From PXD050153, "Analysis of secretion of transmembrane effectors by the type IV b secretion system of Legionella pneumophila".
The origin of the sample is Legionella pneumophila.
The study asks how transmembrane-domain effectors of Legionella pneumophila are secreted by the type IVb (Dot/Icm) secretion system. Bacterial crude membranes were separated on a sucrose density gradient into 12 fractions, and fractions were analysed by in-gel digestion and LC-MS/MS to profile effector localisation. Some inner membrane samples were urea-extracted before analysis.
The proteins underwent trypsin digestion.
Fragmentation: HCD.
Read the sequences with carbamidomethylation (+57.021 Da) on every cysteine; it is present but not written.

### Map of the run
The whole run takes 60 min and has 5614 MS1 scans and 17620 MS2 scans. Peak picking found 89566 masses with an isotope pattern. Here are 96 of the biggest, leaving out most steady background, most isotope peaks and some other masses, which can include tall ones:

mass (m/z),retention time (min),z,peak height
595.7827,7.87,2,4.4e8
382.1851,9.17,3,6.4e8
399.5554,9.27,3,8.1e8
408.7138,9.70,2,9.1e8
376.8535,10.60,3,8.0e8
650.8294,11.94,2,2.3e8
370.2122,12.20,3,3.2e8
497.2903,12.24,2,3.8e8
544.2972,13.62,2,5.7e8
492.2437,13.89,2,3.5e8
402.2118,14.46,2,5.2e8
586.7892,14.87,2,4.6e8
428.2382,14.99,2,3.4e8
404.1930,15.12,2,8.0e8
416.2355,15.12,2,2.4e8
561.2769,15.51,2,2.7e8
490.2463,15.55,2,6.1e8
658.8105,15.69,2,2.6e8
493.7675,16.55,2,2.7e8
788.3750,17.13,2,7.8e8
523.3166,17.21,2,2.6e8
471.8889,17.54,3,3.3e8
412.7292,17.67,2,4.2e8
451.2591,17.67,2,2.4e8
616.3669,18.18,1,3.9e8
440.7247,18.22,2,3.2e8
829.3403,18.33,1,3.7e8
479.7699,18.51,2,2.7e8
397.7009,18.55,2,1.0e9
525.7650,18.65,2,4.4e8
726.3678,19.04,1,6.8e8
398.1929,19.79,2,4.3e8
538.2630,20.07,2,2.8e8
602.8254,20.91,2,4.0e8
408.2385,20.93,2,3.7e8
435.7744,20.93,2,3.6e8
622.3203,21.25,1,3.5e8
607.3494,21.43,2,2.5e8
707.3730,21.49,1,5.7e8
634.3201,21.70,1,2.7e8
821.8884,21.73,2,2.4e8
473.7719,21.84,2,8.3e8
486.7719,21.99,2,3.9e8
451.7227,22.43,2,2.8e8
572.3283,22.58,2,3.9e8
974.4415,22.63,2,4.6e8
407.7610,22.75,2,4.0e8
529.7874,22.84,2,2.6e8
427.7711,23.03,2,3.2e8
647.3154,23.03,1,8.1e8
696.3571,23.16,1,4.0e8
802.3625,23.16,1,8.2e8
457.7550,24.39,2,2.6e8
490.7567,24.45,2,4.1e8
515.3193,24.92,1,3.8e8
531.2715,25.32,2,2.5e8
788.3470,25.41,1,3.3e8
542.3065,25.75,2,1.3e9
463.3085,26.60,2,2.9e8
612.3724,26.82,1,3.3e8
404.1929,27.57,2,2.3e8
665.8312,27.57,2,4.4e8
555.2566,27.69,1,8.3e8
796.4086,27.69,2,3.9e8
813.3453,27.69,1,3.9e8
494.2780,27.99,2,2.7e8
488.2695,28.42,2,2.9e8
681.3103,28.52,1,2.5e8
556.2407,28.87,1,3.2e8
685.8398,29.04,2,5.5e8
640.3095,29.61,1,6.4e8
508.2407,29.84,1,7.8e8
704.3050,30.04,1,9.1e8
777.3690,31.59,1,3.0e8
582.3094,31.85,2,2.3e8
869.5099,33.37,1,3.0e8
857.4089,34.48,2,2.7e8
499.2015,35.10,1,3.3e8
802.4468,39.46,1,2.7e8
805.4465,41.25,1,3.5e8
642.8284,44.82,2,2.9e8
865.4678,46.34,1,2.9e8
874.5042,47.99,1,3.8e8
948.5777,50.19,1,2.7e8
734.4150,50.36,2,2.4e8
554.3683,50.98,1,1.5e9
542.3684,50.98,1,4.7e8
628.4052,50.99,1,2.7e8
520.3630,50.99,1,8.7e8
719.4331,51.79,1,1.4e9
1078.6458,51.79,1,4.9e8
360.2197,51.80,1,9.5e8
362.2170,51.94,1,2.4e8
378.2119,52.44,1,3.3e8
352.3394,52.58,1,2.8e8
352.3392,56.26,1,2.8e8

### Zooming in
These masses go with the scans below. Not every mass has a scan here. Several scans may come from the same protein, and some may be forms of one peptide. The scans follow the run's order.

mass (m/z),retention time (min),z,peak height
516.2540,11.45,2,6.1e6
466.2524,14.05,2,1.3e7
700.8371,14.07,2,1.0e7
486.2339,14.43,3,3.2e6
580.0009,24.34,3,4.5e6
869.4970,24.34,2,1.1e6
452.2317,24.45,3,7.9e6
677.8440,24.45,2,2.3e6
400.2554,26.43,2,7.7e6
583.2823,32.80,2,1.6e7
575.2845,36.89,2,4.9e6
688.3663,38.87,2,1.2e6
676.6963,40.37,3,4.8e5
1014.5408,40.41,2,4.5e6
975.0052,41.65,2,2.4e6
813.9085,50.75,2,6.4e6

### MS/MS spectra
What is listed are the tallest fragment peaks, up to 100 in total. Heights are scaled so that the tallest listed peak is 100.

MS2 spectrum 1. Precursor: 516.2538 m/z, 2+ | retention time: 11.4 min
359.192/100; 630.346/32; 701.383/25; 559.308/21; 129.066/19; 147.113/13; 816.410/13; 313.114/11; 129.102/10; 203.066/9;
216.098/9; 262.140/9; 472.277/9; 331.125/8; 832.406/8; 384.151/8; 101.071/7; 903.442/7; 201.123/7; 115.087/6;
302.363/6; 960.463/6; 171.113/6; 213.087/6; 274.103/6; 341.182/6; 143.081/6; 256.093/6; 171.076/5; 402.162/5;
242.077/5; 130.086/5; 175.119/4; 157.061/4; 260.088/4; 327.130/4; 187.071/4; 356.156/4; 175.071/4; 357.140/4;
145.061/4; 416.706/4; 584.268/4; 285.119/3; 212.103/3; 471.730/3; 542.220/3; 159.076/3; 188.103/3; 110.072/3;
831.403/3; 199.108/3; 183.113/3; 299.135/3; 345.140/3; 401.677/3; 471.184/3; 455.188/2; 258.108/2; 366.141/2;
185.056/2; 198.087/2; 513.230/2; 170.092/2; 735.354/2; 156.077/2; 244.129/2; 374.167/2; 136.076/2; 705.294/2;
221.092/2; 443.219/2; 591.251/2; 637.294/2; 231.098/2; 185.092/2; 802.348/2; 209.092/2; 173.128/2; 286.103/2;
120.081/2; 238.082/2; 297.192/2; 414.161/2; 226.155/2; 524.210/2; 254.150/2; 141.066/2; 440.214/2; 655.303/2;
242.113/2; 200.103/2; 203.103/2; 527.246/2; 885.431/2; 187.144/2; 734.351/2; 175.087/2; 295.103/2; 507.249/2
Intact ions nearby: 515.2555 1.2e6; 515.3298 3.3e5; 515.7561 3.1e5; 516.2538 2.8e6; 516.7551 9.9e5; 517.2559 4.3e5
Best hit: AGSDAASIPDK, near certain, 99%
Peak labels:
- y_3, 359.192
- y_6, 630.346
- y_7, 701.383
- y_5, 559.308
- b_2, 129.066
- y_1, 147.113
- y_8, 816.410
- b_4-H2O, 313.114
- y_1-H2O, 129.102
- internal SD, 203.066
- b_3, 216.098
- y_2, 262.140
- y_4, 472.277
- b_4, 331.125
- b_5-H2O, 384.151
- a_2, 101.071
- y_9, 903.442
- internal SI, 201.123
- internal AA-CO, 115.087
- y_10, 960.463
- internal PD, 213.087
- internal SDA, 274.103
- y_3-H2O, 341.182
- internal AA, 143.081
- internal SDA-H2O, 256.093
- b_5, 402.162
- internal GSD-H2O, 242.077
- y_1-NH3, 130.086
- internal GSD, 260.088
- internal DA, 187.071
- internal SD-CO, 175.071
- internal GS, 145.061
- y_10-H2O++, 471.730
- b_7-H2O, 542.220
- internal AS, 159.076
- a_3, 188.103
- internal SI-H2O, 183.113
- internal SDAA, 345.140
- b_6-H2O, 455.188
- internal DAA, 258.108
- internal SD-H2O, 185.056
- b_3-H2O, 198.087
- y_2-H2O, 244.129
- a_5, 374.167
- y_9-H2O++, 443.219
- internal PD-CO, 185.092
- internal SI-CO, 173.128
- internal AS-H2O, 141.066
- b_8-H2O, 655.303
- y_9-H2O, 885.431
- parent-H2O++, 507.249

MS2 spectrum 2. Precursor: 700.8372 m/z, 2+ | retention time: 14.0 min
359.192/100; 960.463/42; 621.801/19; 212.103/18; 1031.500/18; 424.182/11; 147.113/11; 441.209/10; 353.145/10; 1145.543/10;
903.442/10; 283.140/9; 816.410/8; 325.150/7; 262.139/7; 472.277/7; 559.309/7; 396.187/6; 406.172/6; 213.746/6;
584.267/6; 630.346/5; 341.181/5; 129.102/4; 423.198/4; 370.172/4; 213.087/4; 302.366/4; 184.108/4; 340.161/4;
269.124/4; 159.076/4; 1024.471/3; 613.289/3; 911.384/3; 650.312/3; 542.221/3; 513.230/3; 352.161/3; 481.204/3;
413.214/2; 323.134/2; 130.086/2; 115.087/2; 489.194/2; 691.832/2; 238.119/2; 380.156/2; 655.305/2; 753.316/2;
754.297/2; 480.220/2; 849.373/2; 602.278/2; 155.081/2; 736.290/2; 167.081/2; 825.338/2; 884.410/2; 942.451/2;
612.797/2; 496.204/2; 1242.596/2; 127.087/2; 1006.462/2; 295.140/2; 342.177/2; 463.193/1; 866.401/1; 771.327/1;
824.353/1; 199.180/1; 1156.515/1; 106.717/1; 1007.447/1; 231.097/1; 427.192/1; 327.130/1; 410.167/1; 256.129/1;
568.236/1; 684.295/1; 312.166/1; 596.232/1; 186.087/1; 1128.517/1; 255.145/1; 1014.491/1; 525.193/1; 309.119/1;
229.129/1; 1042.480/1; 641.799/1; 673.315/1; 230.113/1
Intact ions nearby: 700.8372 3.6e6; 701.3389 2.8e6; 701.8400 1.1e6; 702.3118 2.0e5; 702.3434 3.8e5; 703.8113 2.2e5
Against scan 1, the neutral mass is about 369.17 Da heavier. The peaks in common include that scan's y_2, y_3, y_4, y_5, y_6, y_8, y_9 and y_10. Moved by the same mass: that scan's b_5 to 771.327 (b_9 here).
Best hit: TGPNAGSDAASIPDK, near certain, 99%
Peak labels:
- y_3, 359.192
- y_10, 960.463
- y_13++, 621.801
- internal PN, 212.103
- y_11, 1031.500
- b_5-NH3, 424.182
- y_1, 147.113
- b_5, 441.209
- b_4-NH3, 353.145
- y_12, 1145.543
- y_9, 903.442
- internal PNA, 283.140
- y_8, 816.410
- y_2, 262.139
- y_4, 472.277
- y_5, 559.309
- y_6, 630.346
- y_3-H2O, 341.181
- y_1-H2O, 129.102
- b_5-H2O, 423.198
- b_4, 370.172
- internal PD, 213.087
- internal PN-CO, 184.108
- internal GPNA, 340.161
- internal GPN, 269.124
- b_2, 159.076
- b_12-H2O, 1024.471
- y_13-NH3++, 613.289
- b_11-H2O, 911.384
- y_14++, 650.312
- internal PNAGSD, 542.221
- b_4-H2O, 352.161
- b_6-NH3, 481.204
- a_5, 413.214
- y_1-NH3, 130.086
- parent-H2O++, 691.832
- b_3-H2O, 238.119
- b_9-H2O, 753.316
- b_9-NH3, 754.297
- b_6-H2O, 480.220
- internal GP, 155.081
- b_10-NH3, 825.338
- y_10-H2O, 942.451
- y_13-H2O++, 612.797
- y_13, 1242.596
- internal GP-CO, 127.087
- a_4, 342.177
- b_9, 771.327
- b_10-H2O, 824.353
- internal PNAGS, 427.192
- b_3, 256.129
- b_7-NH3, 568.236
- internal NA, 186.087
- y_12-NH3, 1128.517
- a_12, 1014.491
- b_12, 1042.480
- y_14-NH3++, 641.799
- internal AAS, 230.113

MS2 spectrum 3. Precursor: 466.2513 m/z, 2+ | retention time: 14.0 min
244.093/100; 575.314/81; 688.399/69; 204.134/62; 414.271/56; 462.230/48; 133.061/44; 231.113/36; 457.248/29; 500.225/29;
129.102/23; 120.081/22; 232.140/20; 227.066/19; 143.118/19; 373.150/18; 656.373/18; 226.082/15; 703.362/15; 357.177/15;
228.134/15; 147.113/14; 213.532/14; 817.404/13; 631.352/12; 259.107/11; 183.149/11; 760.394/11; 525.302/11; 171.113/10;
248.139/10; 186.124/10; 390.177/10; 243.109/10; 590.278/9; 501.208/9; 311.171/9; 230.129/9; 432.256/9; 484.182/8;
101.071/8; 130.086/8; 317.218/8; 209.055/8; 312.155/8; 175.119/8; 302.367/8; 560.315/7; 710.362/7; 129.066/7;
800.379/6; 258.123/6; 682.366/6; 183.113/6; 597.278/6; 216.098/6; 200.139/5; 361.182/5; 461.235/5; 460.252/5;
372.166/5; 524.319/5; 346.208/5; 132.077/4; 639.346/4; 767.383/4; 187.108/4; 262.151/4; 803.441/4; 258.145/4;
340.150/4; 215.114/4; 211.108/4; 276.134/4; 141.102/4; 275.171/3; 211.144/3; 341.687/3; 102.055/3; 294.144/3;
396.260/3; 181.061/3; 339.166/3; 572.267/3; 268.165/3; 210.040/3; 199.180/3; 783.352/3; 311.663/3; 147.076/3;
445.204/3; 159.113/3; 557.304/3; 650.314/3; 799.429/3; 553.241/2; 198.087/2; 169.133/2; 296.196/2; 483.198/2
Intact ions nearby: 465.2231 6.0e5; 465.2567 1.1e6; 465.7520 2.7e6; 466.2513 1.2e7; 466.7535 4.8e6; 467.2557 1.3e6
Best hit: QFNQPIGK, very likely, 90%
Peak labels:
- y_2, 204.134
- y_4, 414.271
- parent-H2O++, 457.248
- b_4-H2O, 500.225
- y_1-H2O, 129.102
- immonium F, 120.081
- b_3-NH3, 373.150
- y_6, 656.373
- y_1, 147.113
- b_2-NH3, 259.107
- y_5-NH3, 525.302
- a_2, 248.139
- y_2-H2O, 186.124
- b_3, 390.177
- b_4-NH3, 501.208
- a_1, 101.071
- y_1-NH3, 130.086
- y_3, 317.218
- b_6-H2O, 710.362
- b_2-H2O, 258.123
- b_5-H2O, 597.278
- b_3-H2O, 372.166
- y_6-NH3, 639.346
- b_7-H2O, 767.383
- y_2-NH3, 187.108
- y_7, 803.441
- b_2, 276.134
- y_4-H2O, 396.260
- internal PIG, 268.165

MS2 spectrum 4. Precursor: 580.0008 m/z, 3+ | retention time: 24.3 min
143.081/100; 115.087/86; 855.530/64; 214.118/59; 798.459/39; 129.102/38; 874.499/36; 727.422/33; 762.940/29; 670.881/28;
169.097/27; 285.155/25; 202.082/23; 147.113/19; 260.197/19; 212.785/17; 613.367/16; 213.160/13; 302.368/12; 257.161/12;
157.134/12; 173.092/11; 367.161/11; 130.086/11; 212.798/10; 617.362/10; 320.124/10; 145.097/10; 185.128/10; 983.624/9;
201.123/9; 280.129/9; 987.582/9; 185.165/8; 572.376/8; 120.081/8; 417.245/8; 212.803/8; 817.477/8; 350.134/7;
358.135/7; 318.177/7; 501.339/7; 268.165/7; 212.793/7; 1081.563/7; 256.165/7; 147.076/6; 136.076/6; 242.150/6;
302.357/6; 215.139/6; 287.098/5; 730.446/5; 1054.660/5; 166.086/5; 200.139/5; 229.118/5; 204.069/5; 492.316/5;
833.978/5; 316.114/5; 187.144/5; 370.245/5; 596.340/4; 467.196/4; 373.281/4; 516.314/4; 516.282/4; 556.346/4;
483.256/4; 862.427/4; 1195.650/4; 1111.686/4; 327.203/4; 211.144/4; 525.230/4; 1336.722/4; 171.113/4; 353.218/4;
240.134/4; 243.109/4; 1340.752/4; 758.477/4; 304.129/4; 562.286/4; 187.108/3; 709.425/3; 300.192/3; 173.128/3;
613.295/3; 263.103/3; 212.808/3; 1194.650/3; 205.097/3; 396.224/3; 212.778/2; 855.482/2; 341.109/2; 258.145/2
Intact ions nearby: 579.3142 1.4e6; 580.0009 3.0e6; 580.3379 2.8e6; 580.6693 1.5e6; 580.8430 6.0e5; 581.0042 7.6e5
Best hit: AAAAIDNGAKPSVAGAILK, near certain, 99%
Peak labels:
- b_2, 143.081
- a_2, 115.087
- y_9, 855.530
- b_3, 214.118
- y_17++, 798.459
- y_1-H2O, 129.102
- y_15++, 727.422
- y_16++, 762.940
- y_14++, 670.881
- internal SV-H2O, 169.097
- b_4, 285.155
- y_1, 147.113
- y_2, 260.197
- y_13++, 613.367
- a_4, 257.161
- internal AI-CO, 157.134
- y_1-NH3, 130.086
- internal AI, 185.128
- y_10, 983.624
- internal ID-CO, 201.123
- y_6, 572.376
- internal DNGA, 358.135
- y_5, 501.339
- internal AAI, 256.165
- internal GAI, 242.150
- internal DNG, 287.098
- y_11, 1054.660
- internal AK, 200.139
- internal ID, 229.118
- y_10++, 492.316
- y_18++, 833.978
- y_3++, 187.144
- y_3, 373.281
- y_12++, 556.346
- internal PSVAGA, 483.256
- y_12, 1111.686
- internal AAAI, 327.203
- internal VA, 171.113
- internal SVA-H2O, 240.134
- internal NGA, 243.109
- y_14, 1340.752
- y_8, 758.477
- internal SV, 187.108
- internal SVA, 258.145

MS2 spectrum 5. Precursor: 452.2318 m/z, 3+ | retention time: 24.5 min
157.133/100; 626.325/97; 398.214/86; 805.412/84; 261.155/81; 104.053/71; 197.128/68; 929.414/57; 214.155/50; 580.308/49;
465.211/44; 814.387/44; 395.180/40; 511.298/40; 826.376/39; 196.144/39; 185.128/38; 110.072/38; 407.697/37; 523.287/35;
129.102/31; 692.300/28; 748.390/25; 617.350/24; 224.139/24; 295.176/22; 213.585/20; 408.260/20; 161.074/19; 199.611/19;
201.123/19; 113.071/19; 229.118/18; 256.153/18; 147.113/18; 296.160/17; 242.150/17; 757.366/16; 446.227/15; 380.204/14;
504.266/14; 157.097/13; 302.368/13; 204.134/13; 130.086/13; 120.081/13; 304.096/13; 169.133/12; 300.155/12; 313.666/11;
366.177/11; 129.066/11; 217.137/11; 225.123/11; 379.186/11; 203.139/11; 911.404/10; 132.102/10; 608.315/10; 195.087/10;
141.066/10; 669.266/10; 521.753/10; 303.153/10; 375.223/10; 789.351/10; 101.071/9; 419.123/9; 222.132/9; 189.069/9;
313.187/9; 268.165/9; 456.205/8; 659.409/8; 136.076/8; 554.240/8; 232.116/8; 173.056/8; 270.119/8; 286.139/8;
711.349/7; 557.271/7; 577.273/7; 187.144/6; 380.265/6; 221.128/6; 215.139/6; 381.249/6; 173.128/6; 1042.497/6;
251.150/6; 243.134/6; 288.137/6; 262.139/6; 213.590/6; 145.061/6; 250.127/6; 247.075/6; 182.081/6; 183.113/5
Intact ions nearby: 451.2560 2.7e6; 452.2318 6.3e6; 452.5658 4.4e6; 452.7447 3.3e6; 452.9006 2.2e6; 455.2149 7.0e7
Best hit: QLALDGMDIHGGK, near certain, 99%
Peak labels:
- internal LA-CO, 157.133
- y_6, 626.325
- y_4, 398.214
- y_3, 261.155
- immonium M, 104.053
- y_9, 929.414
- a_2, 214.155
- b_6-H2O, 580.308
- y_9++, 465.211
- y_8, 814.387
- y_5, 511.298
- b_8-H2O, 826.376
- internal LA, 185.128
- immonium H, 110.072
- y_8++, 407.697
- b_5-H2O, 523.287
- y_1-H2O, 129.102
- b_2-H2O, 224.139
- b_3-H2O, 295.176
- b_4-H2O, 408.260
- internal GM-CO, 161.074
- y_4++, 199.611
- internal LD-CO, 201.123
- internal LD, 229.118
- y_5++, 256.153
- y_1, 147.113
- b_3-NH3, 296.160
- b_2, 242.150
- y_7, 757.366
- parent-H2O+++, 446.227
- y_4-H2O, 380.204
- y_2, 204.134
- y_1-NH3, 130.086
- internal DGM, 304.096
- internal ALD, 300.155
- y_6++, 313.666
- internal DIH, 366.177
- b_2-NH3, 225.123
- y_7++, 379.186
- y_9-H2O, 911.404
- y_6-H2O, 608.315
- internal HG, 195.087
- y_10++, 521.753
- a_1, 101.071
- internal DGMD, 419.123
- internal GM, 189.069
- b_3, 313.187
- y_9-H2O++, 456.205
- internal DG, 173.056
- internal LDG, 286.139
- b_7-H2O, 711.349
- y_11++, 557.271
- y_10, 1042.497
- internal IH, 251.150
- internal DG-CO, 145.061
- internal MD, 247.075

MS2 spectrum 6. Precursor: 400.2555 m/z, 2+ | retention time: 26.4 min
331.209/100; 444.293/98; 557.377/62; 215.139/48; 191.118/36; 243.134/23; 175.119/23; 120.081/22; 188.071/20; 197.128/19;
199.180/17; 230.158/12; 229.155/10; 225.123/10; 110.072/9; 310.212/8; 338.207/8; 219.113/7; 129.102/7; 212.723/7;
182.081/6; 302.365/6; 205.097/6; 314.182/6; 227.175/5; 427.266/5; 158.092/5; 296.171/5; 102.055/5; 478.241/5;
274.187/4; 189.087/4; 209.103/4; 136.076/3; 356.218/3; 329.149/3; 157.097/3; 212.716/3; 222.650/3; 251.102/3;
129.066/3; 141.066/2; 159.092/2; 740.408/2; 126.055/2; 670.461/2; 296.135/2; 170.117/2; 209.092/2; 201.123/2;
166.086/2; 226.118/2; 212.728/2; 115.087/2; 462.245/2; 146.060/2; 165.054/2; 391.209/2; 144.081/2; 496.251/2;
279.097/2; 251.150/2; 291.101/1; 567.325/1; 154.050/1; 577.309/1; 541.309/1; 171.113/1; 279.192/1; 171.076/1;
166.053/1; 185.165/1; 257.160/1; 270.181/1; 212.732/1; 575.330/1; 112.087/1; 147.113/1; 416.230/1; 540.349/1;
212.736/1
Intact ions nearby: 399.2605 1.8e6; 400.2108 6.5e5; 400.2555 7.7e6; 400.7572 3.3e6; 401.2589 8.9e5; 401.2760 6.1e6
Best hit: ELILGVR, toss-up, 60%; alternatively ELIIGVR, long shot, 35%
Peak labels, assuming the first:
- y_3, 331.209
- y_4, 444.293
- y_5, 557.377
- a_2, 215.139
- b_2, 243.134
- y_1, 175.119
- internal LI-CO, 199.180
- b_2-H2O, 225.123
- b_3-H2O, 338.207
- internal GV-CO, 129.102
- y_3-NH3, 314.182
- internal LI, 227.175
- y_4-NH3, 427.266
- y_1-NH3, 158.092
- a_1, 102.055
- y_2, 274.187
- b_3, 356.218
- internal GV, 157.097
- y_4++, 222.650
- y_6, 670.461
- internal LG, 171.113
- y_5++, 279.192
- y_2-NH3, 257.160
- internal LGV, 270.181
- immonium R-NH3, 112.087
- y_5-NH3, 540.349

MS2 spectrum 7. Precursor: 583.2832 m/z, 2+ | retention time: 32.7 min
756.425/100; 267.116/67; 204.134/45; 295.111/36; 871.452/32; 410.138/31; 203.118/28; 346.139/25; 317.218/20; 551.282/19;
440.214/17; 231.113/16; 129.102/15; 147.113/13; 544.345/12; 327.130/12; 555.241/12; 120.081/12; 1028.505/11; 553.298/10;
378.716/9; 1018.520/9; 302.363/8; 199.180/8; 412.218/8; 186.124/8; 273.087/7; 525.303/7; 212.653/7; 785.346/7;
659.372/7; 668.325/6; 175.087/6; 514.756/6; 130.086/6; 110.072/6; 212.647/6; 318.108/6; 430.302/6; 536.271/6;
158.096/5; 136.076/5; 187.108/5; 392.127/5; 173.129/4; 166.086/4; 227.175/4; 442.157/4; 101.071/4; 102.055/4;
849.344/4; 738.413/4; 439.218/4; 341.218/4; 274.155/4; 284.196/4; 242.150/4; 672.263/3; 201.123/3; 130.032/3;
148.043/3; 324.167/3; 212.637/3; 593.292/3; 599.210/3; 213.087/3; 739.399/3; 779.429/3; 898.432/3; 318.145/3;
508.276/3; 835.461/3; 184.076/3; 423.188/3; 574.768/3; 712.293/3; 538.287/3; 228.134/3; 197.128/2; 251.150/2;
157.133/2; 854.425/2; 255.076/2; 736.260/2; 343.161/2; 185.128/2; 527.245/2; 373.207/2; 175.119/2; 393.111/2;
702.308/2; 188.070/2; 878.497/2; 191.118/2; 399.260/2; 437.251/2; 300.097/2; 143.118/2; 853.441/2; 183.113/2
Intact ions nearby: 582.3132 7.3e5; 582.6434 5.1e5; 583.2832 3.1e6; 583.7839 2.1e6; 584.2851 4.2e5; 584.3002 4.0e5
Best hit: M(+15.99)FDPDNLLGK, near certain, 99%
Peak labels:
- y_7, 756.425
- a_2, 267.116
- y_2, 204.134
- b_2, 295.111
- y_8, 871.452
- b_3, 410.138
- b_3-CH4SO, 346.139
- y_3, 317.218
- parent-CH4SO++, 551.282
- internal PDNL, 440.214
- b_2-CH4SO, 231.113
- y_1-H2O, 129.102
- y_1, 147.113
- y_5, 544.345
- internal PDN, 327.130
- immonium F, 120.081
- internal PDNLL, 553.298
- y_7++, 378.716
- y_9, 1018.520
- internal LL-CO, 199.180
- y_2-H2O, 186.124
- b_7-CH4SO, 785.346
- y_6, 659.372
- y_1-NH3, 130.086
- y_4, 430.302
- y_2-NH3, 187.108
- b_3-H2O, 392.127
- internal LL, 227.175
- internal DPDN, 442.157
- b_7, 849.344
- y_7-H2O, 738.413
- internal NLL, 341.218
- internal LLG, 284.196
- b_6-CH4SO, 672.263
- internal DP, 213.087
- y_7-NH3, 739.399
- b_8-CH4SO, 898.432
- parent-NH3++, 574.768
- internal NL, 228.134
- y_8-NH3, 854.425
- b_6, 736.260
- internal DNL, 343.161
- y_8-H2O, 853.441

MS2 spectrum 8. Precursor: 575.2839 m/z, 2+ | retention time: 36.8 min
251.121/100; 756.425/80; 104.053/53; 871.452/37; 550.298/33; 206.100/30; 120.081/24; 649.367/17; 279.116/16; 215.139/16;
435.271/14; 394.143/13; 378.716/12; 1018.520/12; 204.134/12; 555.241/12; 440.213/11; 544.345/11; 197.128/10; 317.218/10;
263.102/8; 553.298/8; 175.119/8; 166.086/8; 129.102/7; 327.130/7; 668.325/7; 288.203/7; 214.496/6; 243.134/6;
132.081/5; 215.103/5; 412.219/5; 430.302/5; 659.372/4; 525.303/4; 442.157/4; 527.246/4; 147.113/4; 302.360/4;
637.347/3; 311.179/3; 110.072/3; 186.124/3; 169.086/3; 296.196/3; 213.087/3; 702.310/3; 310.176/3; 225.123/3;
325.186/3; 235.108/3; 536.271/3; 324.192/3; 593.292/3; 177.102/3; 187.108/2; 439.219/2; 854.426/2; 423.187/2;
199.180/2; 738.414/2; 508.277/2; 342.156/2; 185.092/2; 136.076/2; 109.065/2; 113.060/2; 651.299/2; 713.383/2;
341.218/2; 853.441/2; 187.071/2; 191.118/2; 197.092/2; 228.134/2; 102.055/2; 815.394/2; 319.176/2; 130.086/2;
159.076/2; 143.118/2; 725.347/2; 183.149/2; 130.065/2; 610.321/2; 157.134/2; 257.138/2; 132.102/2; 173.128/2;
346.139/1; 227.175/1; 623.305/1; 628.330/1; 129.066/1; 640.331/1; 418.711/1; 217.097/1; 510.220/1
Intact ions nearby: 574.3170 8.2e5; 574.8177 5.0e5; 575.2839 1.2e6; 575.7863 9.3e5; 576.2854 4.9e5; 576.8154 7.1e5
Against scan 7, this peptide measures about 16.00 Da lighter. The peaks in common include that scan's y_3, y_4, y_5, y_6, y_7, y_7++, y_8 and y_9. Moved by the same mass: that scan's b_2 to 279.116, b_3 to 394.143.
Best hit: MFDPDNLLGK, near certain, 99%
Peak labels:
- a_2, 251.121
- y_7, 756.425
- immonium M, 104.053
- y_8, 871.452
- immonium F, 120.081
- b_2, 279.116
- b_3, 394.143
- y_7++, 378.716
- y_9, 1018.520
- y_2, 204.134
- internal PDNL, 440.213
- y_5, 544.345
- y_3, 317.218
- internal FD, 263.102
- internal PDNLL, 553.298
- y_1-H2O, 129.102
- internal PDN, 327.130
- y_4, 430.302
- y_6, 659.372
- internal DPDN, 442.157
- y_1, 147.113
- y_2-H2O, 186.124
- internal DP, 213.087
- internal FD-CO, 235.108
- y_2-NH3, 187.108
- y_8-NH3, 854.426
- internal LL-CO, 199.180
- y_7-H2O, 738.414
- internal DP-CO, 185.092
- internal NLL, 341.218
- y_8-H2O, 853.441
- internal NL, 228.134
- y_1-NH3, 130.086
- internal PDNLLG, 610.321
- internal LL, 227.175

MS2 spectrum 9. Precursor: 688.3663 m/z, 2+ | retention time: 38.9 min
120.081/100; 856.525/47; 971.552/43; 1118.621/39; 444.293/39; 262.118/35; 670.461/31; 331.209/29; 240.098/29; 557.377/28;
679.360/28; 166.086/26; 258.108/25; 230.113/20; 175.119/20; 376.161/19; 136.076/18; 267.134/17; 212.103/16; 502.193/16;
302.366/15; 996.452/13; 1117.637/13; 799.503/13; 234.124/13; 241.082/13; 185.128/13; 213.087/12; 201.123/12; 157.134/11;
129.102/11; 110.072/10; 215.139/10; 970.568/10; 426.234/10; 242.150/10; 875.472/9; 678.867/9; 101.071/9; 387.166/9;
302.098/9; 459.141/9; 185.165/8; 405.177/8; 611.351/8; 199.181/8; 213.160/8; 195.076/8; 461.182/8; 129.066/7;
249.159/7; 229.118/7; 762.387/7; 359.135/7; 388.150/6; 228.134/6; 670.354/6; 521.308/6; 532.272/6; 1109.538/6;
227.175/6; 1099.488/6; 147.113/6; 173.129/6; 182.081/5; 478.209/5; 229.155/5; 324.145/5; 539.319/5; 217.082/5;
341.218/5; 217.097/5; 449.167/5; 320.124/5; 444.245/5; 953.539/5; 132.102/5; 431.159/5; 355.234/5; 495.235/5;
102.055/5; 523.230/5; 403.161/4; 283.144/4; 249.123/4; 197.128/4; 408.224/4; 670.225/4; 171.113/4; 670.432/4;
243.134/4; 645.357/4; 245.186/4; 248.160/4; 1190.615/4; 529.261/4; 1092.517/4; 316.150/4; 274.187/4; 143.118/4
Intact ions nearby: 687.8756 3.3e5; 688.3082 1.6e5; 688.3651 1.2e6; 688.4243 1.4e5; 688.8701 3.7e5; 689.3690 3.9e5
Best hit: QEFN(+0.98)GELILGVR, near certain, 99%
Peak labels:
- immonium F, 120.081
- y_8, 856.525
- y_9, 971.552
- y_10, 1118.621
- y_4, 444.293
- y_6, 670.461
- y_3, 331.209
- b_2-H2O, 240.098
- y_5, 557.377
- parent-H2O++, 679.360
- b_2, 258.108
- a_2, 230.113
- y_1, 175.119
- b_4-H2O, 502.193
- y_7, 799.503
- b_2-NH3, 241.082
- internal EL-CO, 215.139
- a_1, 101.071
- b_3-H2O, 387.166
- internal N(+0.98)GE, 302.098
- b_3, 405.177
- internal LI-CO, 199.181
- b_3-NH3, 388.150
- internal LI, 227.175
- internal EFN(+0.98)G, 449.167
- internal FN(+0.98)G, 320.124
- y_9-H2O, 953.539
- immonium E, 102.055
- internal LG, 171.113
- internal EL, 243.134
- y_2, 274.187
- internal LG-CO, 143.118

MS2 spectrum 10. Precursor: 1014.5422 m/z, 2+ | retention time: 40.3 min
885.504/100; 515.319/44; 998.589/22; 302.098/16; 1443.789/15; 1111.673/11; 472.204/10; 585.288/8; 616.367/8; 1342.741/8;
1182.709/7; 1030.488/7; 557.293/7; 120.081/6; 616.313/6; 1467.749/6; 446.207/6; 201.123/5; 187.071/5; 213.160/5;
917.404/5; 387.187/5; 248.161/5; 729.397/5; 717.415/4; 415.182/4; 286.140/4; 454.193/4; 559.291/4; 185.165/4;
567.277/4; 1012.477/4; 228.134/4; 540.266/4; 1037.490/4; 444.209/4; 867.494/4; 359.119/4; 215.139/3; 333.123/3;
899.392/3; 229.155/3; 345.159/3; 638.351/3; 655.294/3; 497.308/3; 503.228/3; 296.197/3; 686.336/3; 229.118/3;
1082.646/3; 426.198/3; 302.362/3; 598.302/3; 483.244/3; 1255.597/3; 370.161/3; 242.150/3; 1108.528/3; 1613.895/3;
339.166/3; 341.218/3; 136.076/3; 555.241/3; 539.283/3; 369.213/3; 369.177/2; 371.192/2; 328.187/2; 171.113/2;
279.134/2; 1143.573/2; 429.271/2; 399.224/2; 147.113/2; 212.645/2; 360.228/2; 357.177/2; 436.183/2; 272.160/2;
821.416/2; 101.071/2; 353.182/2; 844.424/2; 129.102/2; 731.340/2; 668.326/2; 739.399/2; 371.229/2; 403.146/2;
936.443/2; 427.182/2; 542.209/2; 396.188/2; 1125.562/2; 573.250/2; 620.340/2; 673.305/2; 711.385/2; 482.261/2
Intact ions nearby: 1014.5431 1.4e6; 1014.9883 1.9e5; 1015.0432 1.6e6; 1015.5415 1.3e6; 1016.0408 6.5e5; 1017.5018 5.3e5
Best hit: GEDIGITCALIPATTPGITK, near certain, 99%
Peak labels:
- y_9, 885.504
- y_5, 515.319
- y_10, 998.589
- b_3, 302.098
- y_14, 1443.789
- y_11, 1111.673
- b_5, 472.204
- b_6, 585.288
- y_6, 616.367
- y_13, 1342.741
- y_12, 1182.709
- b_10, 1030.488
- a_6, 557.293
- internal ITCA, 446.207
- internal DI-CO, 201.123
- b_2, 187.071
- b_9, 917.404
- a_4, 387.187
- y_2, 248.161
- y_7, 717.415
- b_4, 415.182
- internal DIG, 286.140
- b_5-H2O, 454.193
- b_6-H2O, 567.277
- b_10-H2O, 1012.477
- a_5, 444.209
- y_9-H2O, 867.494
- internal IT, 215.139
- internal TCA, 333.123
- b_9-H2O, 899.392
- internal CAL, 345.159
- y_5-H2O, 497.308
- b_7, 686.336
- internal DI, 229.118
- y_16, 1613.895
- internal TPGI, 369.213
- internal PATT, 371.192
- internal IG, 171.113
- b_11, 1143.573
- internal DIGI, 399.224
- y_1, 147.113
- internal TTPG, 357.177
- internal GIT, 272.160
- y_1-H2O, 129.102
- b_7-H2O, 668.326
- b_11-H2O, 1125.562

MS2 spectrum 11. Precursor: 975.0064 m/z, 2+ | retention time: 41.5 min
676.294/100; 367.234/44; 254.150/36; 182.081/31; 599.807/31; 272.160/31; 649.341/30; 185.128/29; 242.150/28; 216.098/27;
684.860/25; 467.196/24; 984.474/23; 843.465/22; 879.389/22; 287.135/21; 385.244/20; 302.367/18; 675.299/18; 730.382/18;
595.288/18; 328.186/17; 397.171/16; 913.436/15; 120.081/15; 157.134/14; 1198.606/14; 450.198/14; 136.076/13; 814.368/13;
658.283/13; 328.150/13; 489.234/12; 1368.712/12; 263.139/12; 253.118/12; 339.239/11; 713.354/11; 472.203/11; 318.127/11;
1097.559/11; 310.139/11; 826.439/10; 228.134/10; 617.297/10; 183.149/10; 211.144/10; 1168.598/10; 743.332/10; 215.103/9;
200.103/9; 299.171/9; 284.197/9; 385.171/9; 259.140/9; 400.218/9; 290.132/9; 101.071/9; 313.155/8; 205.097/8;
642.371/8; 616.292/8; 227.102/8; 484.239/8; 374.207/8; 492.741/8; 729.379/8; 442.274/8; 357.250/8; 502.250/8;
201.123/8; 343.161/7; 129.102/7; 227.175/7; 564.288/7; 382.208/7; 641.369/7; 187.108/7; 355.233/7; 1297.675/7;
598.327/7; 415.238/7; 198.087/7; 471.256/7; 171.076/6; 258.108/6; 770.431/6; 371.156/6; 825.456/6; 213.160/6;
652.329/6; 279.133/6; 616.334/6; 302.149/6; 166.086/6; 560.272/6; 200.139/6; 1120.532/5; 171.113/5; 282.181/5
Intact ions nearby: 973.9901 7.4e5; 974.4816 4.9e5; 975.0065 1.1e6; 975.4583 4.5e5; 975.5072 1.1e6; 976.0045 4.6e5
Best hit: AISLPSSASGGAQAVALASGAY, very likely, 90%
Peak labels:
- b_4-H2O, 367.234
- b_3-H2O, 254.150
- y_1, 182.081
- b_3, 272.160
- b_2, 185.128
- internal AVA, 242.150
- internal ASG, 216.098
- internal ASGA, 287.135
- b_4, 385.244
- y_4, 397.171
- a_2, 157.134
- b_14, 1198.606
- y_5-H2O, 450.198
- immonium Y, 136.076
- b_16, 1368.712
- y_2, 253.118
- y_3, 310.139
- internal QAV, 299.171
- internal VAL, 284.197
- immonium Q, 101.071
- a_4, 357.250
- internal PSSA, 343.161
- internal AVAL, 355.233
- b_15, 1297.675
- internal ASG-H2O, 198.087
- y_7, 652.329

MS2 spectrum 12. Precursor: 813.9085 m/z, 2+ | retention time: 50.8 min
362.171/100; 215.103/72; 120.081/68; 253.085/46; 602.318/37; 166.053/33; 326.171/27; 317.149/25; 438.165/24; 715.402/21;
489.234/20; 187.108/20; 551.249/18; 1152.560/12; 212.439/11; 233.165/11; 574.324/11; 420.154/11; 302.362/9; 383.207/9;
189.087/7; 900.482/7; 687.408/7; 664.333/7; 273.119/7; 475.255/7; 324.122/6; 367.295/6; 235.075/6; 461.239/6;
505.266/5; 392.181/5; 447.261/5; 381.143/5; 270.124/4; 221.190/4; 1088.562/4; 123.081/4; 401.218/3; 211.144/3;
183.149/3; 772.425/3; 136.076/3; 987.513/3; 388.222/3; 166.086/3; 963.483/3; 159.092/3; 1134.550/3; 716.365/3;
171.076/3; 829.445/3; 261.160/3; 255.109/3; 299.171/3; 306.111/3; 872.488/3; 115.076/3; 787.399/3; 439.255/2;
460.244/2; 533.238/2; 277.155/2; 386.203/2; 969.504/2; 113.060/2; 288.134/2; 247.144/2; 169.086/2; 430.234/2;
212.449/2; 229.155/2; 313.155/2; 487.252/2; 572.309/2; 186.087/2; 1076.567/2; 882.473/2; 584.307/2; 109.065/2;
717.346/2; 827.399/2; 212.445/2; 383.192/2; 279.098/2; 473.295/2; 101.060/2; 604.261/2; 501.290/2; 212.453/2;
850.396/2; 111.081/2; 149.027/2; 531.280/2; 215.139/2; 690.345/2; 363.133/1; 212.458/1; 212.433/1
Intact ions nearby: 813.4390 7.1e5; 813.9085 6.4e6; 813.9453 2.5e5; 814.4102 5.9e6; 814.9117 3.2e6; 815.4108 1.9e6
Best hit: DVFIPLDYLIGGASM(+15.99), near certain, 99%
Peak labels:
- b_3, 362.171
- b_2, 215.103
- immonium F, 120.081
- y_2, 253.085
- internal PLDYL, 602.318
- y_1, 166.053
- internal PLD, 326.171
- y_5, 438.165
- internal PLDYLI, 715.402
- internal PLDY, 489.234
- a_2, 187.108
- y_6, 551.249
- y_11, 1152.560
- internal FI-CO, 233.165
- y_5-H2O, 420.154
- y_2-CH4SO, 189.087
- y_7, 664.333
- internal GGAS, 273.119
- b_4, 475.255
- y_3, 324.122
- y_2-H2O, 235.075
- internal LDYL, 505.266
- internal LDY, 392.181
- a_4, 447.261
- y_4, 381.143
- y_11-CH4SO, 1088.562
- internal IP, 211.144
- internal IP-CO, 183.149
- immonium Y, 136.076
- b_8, 963.483
- y_11-H2O, 1134.550
- internal FI, 261.160
- internal IGGA, 299.171
- y_3-H2O, 306.111
- internal IPLD, 439.255
- y_6-H2O, 533.238
- internal YL, 277.155
- internal VF, 247.144
- y_6-CH4SO, 487.252
- b_5, 572.309
- internal GGA, 186.087
- b_9, 1076.567
- y_8, 827.399
- internal DY, 279.098
- y_4-H2O, 363.133

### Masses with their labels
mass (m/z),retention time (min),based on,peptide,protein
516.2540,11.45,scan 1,AGSDAASIPDK,Acyl-coenzyme A dehydrogenase (A0AAN5PXL8)
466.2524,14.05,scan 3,QFNQPIGK,Acyl-coenzyme A dehydrogenase (A0AAN5PXL8)
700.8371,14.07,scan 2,TGPNAGSDAASIPDK,Acyl-coenzyme A dehydrogenase (A0AAN5PXL8)
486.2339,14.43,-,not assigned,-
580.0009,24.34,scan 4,AAAAIDNGAKPSVAGAILK,Acyl-coenzyme A dehydrogenase (A0AAN5PXL8)
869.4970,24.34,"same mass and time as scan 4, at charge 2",AAAAIDNGAKPSVAGAILK,Acyl-coenzyme A dehydrogenase (A0AAN5PXL8)
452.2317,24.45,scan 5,QLALDGMDIHGGK,Acyl-coenzyme A dehydrogenase (A0AAN5PXL8)
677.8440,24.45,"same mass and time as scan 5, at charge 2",QLALDGMDIHGGK,Acyl-coenzyme A dehydrogenase (A0AAN5PXL8)
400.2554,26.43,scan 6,ELILGVR (I or L uncertain),Acyl-coenzyme A dehydrogenase (A0AAN5PXL8)
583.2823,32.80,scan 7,M(+15.99)FDPDNLLGK,Acyl-coenzyme A dehydrogenase (A0AAN5PXL8)
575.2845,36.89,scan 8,MFDPDNLLGK,Acyl-coenzyme A dehydrogenase (A0AAN5PXL8)
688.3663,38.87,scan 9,QEFN(+0.98)GELILGVR,Acyl-coenzyme A dehydrogenase (A0AAN5PXL8)
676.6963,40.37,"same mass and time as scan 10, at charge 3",GEDIGITCALIPATTPGITK,Acyl-coenzyme A dehydrogenase (A0AAN5PXL8)
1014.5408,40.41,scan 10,GEDIGITCALIPATTPGITK,Acyl-coenzyme A dehydrogenase (A0AAN5PXL8)
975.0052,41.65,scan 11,AISLPSSASGGAQAVALASGAY,Acyl-coenzyme A dehydrogenase (A0AAN5PXL8)
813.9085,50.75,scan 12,DVFIPLDYLIGGASM(+15.99),Acyl-coenzyme A dehydrogenase (A0AAN5PXL8)

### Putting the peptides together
- Scans 1, 2, 3, 4, 5, 6, 7, 8, 9, 10, 11 and 12: 11 peptides of Acyl-coenzyme A dehydrogenase (JBK99_01050, A0AAN5PXL8). These scans cover residues 245-259, 265-276, 299-328, 348-362, 379-400, 406-413, 438-456 and 465-477 of its 828 residues.